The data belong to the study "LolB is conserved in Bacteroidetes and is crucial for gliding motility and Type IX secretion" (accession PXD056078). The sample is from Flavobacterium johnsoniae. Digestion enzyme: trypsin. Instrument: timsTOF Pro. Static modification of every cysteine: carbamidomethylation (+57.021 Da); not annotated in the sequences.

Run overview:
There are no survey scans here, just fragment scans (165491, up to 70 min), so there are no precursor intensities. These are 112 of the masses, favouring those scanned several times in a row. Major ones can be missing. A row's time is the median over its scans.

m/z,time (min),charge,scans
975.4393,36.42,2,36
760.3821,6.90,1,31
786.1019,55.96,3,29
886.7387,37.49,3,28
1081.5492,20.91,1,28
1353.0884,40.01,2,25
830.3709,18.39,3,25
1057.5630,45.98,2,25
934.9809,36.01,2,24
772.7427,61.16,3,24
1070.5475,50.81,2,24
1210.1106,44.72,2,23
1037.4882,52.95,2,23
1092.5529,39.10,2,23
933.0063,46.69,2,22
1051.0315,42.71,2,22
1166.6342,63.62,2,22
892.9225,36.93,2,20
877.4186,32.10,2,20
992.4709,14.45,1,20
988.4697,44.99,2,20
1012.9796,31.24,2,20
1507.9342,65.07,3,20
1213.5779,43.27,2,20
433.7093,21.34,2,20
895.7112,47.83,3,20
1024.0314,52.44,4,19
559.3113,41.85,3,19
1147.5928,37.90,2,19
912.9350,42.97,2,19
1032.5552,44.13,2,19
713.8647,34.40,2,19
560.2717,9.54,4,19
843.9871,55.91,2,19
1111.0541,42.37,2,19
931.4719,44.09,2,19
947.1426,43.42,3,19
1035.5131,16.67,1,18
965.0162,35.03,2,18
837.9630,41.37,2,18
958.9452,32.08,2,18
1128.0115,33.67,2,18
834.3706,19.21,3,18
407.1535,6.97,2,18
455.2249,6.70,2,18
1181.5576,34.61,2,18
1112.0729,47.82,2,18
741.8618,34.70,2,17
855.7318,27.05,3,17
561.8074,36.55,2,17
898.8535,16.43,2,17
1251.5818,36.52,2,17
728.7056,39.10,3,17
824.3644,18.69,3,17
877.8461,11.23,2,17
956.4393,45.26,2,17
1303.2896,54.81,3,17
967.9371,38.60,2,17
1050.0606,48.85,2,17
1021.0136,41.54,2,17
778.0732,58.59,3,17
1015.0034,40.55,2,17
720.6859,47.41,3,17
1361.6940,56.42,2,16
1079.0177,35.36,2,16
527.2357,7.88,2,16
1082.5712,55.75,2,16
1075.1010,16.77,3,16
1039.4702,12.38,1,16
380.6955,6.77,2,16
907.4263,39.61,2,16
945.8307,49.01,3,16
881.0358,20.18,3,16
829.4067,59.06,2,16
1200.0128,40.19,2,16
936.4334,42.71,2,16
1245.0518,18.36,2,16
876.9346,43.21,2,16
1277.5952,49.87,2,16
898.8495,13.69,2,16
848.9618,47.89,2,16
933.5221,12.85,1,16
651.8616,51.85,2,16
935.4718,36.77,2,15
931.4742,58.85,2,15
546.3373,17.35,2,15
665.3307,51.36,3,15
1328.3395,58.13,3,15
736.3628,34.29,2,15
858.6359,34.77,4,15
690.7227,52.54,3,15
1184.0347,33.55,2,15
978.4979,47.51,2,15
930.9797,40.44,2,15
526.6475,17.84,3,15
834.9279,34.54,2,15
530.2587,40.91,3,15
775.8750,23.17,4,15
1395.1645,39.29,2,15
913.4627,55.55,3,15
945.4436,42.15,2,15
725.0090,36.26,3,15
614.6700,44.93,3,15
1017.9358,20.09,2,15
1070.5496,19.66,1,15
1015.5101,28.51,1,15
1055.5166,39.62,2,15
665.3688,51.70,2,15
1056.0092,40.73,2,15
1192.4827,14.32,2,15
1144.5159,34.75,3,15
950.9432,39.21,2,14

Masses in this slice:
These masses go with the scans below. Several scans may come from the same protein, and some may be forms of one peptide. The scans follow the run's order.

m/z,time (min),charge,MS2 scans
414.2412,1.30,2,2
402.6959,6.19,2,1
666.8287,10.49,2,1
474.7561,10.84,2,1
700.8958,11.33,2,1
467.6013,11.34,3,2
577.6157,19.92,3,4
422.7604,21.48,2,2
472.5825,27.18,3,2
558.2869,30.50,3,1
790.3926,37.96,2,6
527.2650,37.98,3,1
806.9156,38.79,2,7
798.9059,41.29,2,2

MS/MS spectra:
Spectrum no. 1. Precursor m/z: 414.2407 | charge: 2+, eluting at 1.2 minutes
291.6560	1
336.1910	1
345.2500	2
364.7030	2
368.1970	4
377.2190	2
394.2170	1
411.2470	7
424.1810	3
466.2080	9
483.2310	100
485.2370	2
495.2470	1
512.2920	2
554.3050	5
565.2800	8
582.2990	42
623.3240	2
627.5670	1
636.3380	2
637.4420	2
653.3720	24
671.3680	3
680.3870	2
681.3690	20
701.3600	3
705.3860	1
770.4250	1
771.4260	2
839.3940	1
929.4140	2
ID: RPNDVVK
How sure: confident, 99%
Peaks accounted for: 291.66 b5++, 336.19 y6++, 345.25 y3, 466.21 b4-NH3, 483.23 b4, 554.31 a5, 565.28 b5-NH3, 582.30 b5, 653.37 y6-H2O, 671.37 y6, 681.37 b6

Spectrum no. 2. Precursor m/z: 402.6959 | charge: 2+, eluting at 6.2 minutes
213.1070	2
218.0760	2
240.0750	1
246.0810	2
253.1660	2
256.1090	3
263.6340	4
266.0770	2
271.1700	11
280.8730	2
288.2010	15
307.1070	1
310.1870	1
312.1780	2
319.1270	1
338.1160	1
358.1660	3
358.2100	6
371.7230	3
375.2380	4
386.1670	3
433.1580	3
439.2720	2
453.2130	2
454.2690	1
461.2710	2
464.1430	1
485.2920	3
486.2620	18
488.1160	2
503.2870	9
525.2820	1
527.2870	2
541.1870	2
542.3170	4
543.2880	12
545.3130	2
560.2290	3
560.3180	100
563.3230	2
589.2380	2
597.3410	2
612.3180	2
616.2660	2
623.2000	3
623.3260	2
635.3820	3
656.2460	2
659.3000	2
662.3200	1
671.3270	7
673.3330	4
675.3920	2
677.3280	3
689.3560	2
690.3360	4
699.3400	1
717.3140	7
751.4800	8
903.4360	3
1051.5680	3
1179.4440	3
ID: DEGQSIR
How sure: confident, 99%
Peaks accounted for: 288.20 y2, 358.21 y3-NH3, 375.24 y3, 485.29 y4-H2O, 486.26 y4-NH3, 503.29 y4, 543.29 y5-NH3, 560.32 y5, 689.36 y6

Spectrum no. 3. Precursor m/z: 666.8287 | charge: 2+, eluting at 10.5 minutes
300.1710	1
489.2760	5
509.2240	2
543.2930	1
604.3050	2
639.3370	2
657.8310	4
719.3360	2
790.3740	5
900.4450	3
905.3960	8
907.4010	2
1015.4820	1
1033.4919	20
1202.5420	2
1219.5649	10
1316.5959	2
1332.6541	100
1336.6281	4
ID: IWKDADDKGER
How sure: confident, 99%
Peaks accounted for: 300.17 b2, 489.28 y4, 543.29 b4, 604.31 y5, 657.83 p-H2O++, 719.34 y6, 790.37 y7, 905.40 y8, 1015.48 y9-H2O, 1033.49 y9, 1202.54 y10-NH3, 1219.56 y10, 1332.65 p

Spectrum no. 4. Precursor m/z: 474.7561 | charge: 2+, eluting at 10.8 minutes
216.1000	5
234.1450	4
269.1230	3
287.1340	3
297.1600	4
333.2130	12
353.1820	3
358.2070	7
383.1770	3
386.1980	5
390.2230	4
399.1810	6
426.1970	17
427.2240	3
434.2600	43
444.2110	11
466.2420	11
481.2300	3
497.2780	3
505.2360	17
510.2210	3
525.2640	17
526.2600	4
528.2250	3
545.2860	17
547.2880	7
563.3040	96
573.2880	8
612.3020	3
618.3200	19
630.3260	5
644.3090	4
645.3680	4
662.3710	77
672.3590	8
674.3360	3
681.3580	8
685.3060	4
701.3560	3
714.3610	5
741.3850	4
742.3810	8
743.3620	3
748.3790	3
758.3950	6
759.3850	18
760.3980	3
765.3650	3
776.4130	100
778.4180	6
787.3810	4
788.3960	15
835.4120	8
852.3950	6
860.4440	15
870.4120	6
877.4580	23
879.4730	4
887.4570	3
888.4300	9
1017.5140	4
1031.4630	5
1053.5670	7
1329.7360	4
ID: ATNVETVSK
How sure: confident, 99%
Peaks accounted for: 234.15 y2, 269.12 b3-H2O, 287.13 b3, 333.21 y3, 358.21 a4, 386.20 b4, 434.26 y4, 444.21 TNVE internal, 466.24 p-NH3++, 545.29 y5-H2O, 563.30 y5, 662.37 y6, 758.40 y7-H2O, 759.39 y7-NH3, 776.41 y7, 877.46 y8

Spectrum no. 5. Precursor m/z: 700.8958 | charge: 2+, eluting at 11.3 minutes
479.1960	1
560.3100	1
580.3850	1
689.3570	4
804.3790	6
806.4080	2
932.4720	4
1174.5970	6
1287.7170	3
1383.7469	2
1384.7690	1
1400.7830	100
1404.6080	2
ID: LLNKKDEGQSIR
How sure: confident, 99%
Peaks accounted for: 560.31 y5, 580.39 b5-NH3, 689.36 y6, 804.38 y7, 932.47 y8, 1174.60 y10, 1287.72 y11, 1400.78 p

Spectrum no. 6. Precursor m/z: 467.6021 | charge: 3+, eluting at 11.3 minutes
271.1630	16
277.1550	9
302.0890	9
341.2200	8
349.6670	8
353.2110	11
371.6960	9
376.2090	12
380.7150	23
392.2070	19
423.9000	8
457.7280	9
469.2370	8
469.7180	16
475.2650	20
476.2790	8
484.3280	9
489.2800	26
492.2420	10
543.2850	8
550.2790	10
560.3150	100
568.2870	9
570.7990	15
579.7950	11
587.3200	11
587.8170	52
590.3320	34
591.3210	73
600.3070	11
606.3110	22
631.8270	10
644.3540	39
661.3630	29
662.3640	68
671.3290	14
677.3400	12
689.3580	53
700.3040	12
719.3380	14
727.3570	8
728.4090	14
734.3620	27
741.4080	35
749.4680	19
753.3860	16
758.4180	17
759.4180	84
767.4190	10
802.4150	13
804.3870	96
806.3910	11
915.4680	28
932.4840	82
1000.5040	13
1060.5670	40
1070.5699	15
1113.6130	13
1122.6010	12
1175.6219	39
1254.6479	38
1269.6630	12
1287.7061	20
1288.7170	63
The same neutral mass as scan 5, at another charge and at about the same time. The peaks in common include scan 5's y5, y6, y7, y8 and y11.
ID: LLNKKDEGQSIR
How sure: confident, 99%
Peaks accounted for: 341.22 b3, 484.33 LNKK internal, 543.29 y5-NH3, 560.32 y5, 587.82 y10++, 644.35 y11++, 689.36 y6, 804.39 y7, 915.47 y8-NH3, 932.48 y8, 1060.57 y9, 1287.71 y11

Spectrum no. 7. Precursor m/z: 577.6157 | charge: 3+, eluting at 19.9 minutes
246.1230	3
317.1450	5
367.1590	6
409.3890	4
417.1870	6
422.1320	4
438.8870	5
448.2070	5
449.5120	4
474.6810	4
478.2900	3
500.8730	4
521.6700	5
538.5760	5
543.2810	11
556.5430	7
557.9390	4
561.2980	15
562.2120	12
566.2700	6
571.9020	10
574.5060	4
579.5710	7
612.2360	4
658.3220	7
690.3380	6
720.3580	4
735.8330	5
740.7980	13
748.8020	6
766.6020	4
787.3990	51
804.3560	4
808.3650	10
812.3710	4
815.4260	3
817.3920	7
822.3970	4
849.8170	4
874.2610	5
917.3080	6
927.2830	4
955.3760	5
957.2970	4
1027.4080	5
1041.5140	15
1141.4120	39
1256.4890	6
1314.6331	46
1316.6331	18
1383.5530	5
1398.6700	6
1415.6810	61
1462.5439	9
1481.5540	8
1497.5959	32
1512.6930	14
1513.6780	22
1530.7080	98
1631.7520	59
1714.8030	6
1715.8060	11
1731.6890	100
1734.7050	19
ID: VTDTCIPEHEAFRR
How sure: confident, 99%
Peaks accounted for: 478.29 y3, 815.43 y6, 1041.51 y8, 1314.63 y10, 1415.68 y11, 1512.69 y12-H2O, 1513.68 y12-NH3, 1530.71 y12, 1631.75 y13

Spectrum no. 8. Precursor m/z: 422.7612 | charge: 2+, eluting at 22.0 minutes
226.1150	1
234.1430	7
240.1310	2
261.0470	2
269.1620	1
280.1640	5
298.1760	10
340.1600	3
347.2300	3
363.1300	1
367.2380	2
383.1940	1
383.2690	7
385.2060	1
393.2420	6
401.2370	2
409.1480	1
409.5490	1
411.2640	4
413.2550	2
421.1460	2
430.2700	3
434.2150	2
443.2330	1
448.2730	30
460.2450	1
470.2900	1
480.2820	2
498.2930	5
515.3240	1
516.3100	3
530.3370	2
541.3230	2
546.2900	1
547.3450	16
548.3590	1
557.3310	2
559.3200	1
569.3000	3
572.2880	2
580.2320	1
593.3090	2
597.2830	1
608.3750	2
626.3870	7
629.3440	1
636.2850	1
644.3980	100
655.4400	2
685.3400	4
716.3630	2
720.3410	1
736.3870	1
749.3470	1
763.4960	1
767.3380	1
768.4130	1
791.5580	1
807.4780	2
ID: TVPVTLSK
How sure: confident, 99%
Peaks accounted for: 234.14 y2, 280.16 b3-H2O, 298.18 b3, 347.23 y3, 401.24 VTLS internal, 430.27 y4-H2O, 448.27 y4, 480.28 b5-H2O, 498.29 b5, 547.35 y5, 626.39 y6-H2O, 644.40 y6

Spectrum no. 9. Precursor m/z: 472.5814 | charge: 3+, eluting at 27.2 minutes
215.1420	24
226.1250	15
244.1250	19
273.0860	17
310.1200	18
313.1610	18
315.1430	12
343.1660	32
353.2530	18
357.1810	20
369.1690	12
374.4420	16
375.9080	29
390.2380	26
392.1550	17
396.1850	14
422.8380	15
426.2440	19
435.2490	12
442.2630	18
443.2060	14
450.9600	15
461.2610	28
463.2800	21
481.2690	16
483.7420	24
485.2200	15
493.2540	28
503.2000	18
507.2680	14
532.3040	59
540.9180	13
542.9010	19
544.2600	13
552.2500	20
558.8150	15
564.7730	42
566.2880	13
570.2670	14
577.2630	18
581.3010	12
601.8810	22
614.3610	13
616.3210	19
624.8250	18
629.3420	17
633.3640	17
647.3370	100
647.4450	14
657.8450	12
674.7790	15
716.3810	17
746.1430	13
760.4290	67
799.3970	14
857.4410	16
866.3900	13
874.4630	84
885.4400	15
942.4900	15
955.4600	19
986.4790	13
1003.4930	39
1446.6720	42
ID: GIELENIDAADKK
How sure: confident, 99%
Peaks accounted for: 390.24 y3, 493.25 y9-H2O++, 532.30 y5, 647.34 y6, 760.43 y7, 857.44 y8-NH3, 874.46 y8, 955.46 b9, 986.48 y9-NH3, 1003.49 y9

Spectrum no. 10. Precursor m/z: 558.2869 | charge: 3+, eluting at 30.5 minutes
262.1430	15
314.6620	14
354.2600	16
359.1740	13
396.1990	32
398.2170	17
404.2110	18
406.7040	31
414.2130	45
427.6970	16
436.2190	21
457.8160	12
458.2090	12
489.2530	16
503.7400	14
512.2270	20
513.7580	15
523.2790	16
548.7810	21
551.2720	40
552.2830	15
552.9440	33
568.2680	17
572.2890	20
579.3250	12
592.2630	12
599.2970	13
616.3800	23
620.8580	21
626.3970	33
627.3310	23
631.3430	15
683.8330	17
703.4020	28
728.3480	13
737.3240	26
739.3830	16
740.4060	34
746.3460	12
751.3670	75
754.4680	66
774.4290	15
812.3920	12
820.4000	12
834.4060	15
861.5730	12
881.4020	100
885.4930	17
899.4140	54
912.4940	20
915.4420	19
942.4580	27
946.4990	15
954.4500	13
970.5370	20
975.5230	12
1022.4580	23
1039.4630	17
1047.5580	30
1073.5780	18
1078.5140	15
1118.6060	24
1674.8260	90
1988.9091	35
ID: HYLHFNSASLVDAAK
How sure: confident, 99%
Peaks accounted for: 396.20 b3-H2O, 398.22 LHF internal, 404.21 y4, 414.21 b3, 523.28 a4, 551.27 b4, 552.28 p-H2O+++, 683.83 b12-H2O++, 703.40 y7, 728.35 b13++, 774.43 y8, 812.39 b6, 881.40 b7-H2O, 899.41 b7, 975.52 y10, 1039.46 b9-H2O

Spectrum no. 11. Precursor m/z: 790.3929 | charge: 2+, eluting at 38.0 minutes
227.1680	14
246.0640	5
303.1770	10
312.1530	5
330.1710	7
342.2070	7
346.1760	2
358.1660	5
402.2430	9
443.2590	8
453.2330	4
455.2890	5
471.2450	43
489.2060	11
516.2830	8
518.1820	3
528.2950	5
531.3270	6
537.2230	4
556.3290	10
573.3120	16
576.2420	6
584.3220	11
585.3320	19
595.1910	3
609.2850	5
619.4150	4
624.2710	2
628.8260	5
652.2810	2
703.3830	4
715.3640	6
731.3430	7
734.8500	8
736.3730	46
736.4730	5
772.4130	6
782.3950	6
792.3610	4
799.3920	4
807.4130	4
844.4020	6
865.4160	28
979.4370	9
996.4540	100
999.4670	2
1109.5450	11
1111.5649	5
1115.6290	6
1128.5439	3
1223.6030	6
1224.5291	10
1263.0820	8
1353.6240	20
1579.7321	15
ID: IIEDIMEYGNVQR
How sure: confident, 99%
Peaks accounted for: 303.18 y2, 402.24 y3, 453.23 b4-H2O, 471.25 b4, 516.28 y4, 556.33 a5, 573.31 y5, 584.32 b5, 715.36 b6, 736.37 y6, 844.40 b7, 865.42 y7, 979.44 y8-NH3, 996.45 y8, 1109.55 y9, 1353.62 y11

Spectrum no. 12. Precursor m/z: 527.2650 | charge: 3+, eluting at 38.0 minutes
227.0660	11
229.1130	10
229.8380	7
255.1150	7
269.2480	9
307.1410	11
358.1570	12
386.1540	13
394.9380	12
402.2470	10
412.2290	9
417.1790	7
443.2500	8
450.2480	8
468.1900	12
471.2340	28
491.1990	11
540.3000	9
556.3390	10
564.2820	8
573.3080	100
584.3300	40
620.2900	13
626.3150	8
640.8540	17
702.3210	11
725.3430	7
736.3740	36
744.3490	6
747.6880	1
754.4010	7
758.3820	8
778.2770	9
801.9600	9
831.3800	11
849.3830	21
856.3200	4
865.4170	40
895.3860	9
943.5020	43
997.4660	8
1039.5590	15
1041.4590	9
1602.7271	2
The same neutral mass as scan 11, at another charge and at about the same time. Recurring here: scan 11's b5, y3, y5, y6 and y7.
ID: IIEDIMEYGNVQR
How sure: probable, 90%
Peaks accounted for: 402.25 y3, 573.31 y5, 584.33 b5, 725.34 y12-NH3++, 736.37 y6, 865.42 y7

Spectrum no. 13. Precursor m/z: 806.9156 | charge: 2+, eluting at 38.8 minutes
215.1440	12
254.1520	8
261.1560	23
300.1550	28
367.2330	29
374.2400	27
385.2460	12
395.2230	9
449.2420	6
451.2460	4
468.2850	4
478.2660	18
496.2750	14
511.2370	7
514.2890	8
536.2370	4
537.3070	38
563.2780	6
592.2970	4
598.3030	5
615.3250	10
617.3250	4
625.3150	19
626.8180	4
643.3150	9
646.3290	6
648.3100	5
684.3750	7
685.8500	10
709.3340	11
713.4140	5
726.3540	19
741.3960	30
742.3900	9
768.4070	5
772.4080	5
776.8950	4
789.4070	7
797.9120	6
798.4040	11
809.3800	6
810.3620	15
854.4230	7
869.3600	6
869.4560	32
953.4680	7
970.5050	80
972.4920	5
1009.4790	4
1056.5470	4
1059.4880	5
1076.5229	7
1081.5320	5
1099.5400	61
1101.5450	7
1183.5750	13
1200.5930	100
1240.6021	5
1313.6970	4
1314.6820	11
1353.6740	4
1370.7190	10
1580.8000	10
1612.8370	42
ID: ELGITETQGFYINK
How sure: confident, 99%
Peaks accounted for: 261.16 y2, 300.16 b3, 374.24 y3, 385.25 LGIT internal, 395.22 b4-H2O, 496.28 b5-H2O, 514.29 b5, 537.31 y4, 625.32 b6-H2O, 684.38 y5, 685.85 y12++, 726.35 b7-H2O, 741.40 y6, 742.39 y13++, 797.91 p-H2O++, 798.40 p-NH3++, 854.42 b8-H2O, 869.46 y7, 953.47 y8-NH3, 970.51 y8, 1059.49 b10-NH3, 1076.52 b10, 1081.53 y9-H2O, 1099.54 y9, 1183.58 y10-NH3, 1200.59 y10, 1313.70 y11, 1353.67 y12-NH3, 1370.72 y12, 1612.84 p

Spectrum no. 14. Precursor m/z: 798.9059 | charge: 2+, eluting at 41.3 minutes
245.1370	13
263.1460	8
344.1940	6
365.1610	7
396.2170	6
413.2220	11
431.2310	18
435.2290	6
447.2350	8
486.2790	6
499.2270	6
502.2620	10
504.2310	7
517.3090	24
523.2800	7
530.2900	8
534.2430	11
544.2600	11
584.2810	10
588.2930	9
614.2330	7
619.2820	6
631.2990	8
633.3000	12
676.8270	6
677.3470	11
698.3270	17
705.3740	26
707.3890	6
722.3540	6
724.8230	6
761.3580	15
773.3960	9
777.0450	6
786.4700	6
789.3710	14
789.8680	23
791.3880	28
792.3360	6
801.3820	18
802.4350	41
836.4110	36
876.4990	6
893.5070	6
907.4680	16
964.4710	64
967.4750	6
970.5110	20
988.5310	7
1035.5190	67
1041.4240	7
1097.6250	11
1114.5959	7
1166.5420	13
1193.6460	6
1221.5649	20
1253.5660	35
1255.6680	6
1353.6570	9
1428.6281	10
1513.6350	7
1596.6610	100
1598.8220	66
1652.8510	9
ID: MLVSMAGAMSTAEIGK
How sure: probable, 90%
Peaks accounted for: 344.19 b3, 413.22 b4-H2O, 431.23 b4, 544.26 b5-H2O, 633.30 b6, 676.83 y14++, 705.37 y7, 761.36 b8, 789.87 p-H2O++, 836.41 y8, 907.47 y9, 964.47 y10, 1035.52 y11, 1166.54 y12, 1253.57 y13

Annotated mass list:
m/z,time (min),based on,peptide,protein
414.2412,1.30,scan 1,RPNDVVK,"Peptidase, subfamily S1B unassigned peptidases (A5FP10)"
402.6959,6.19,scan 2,DEGQSIR,"Peptidase, subfamily S1B unassigned peptidases (A5FP10)"
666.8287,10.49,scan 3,IWKDADDKGER,Homospermidine synthase (Spermidine-specific) (A0A1M5UYE9)
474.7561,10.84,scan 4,ATNVETVSK,"Peptidase, subfamily S1B unassigned peptidases (A5FP10)"
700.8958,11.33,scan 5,LLNKKDEGQSIR,"Peptidase, subfamily S1B unassigned peptidases (A5FP10)"
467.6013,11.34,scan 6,LLNKKDEGQSIR,"Peptidase, subfamily S1B unassigned peptidases (A5FP10)"
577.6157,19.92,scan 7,VTDTCIPEHEAFRR,Homospermidine synthase (Spermidine-specific) (A0A1M5UYE9)
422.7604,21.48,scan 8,TVPVTLSK,"Peptidase, subfamily S1B unassigned peptidases (A5FP10)"
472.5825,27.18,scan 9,GIELENIDAADKK,"Peptidase, subfamily S1B unassigned peptidases (A5FP10)"
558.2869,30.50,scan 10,HYLHFNSASLVDAAK,Homospermidine synthase (Spermidine-specific) (A0A1M5UYE9)
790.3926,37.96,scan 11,IIEDIMEYGNVQR,"Peptidase, subfamily S1B unassigned peptidases (A5FP10)"
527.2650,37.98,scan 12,IIEDIMEYGNVQR,"Peptidase, subfamily S1B unassigned peptidases (A5FP10)"
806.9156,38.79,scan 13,ELGITETQGFYINK,"Peptidase, subfamily S1B unassigned peptidases (A5FP10)"
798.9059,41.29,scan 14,MLVSMAGAMSTAEIGK,Homospermidine synthase (Spermidine-specific) (A0A1M5UYE9)

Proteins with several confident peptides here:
- Scans 1, 2, 4, 5, 6, 8, 9, 11, 12 and 13: 8 peptides of Peptidase, subfamily S1B unassigned peptidases (Fjoh_0019, A5FP10). These scans cover residues 265-277, 294-307, 347-353, 364-371, 381-393 and 431-451 of its 466 residues.
- Scans 3, 7, 10 and 14: 4 peptides of Homospermidine synthase (Spermidine-specific) (SAMN05444388_11543, A0A1M5UYE9). These scans cover residues 12-26, 38-53, 112-125 and 133-143 of its 322 residues.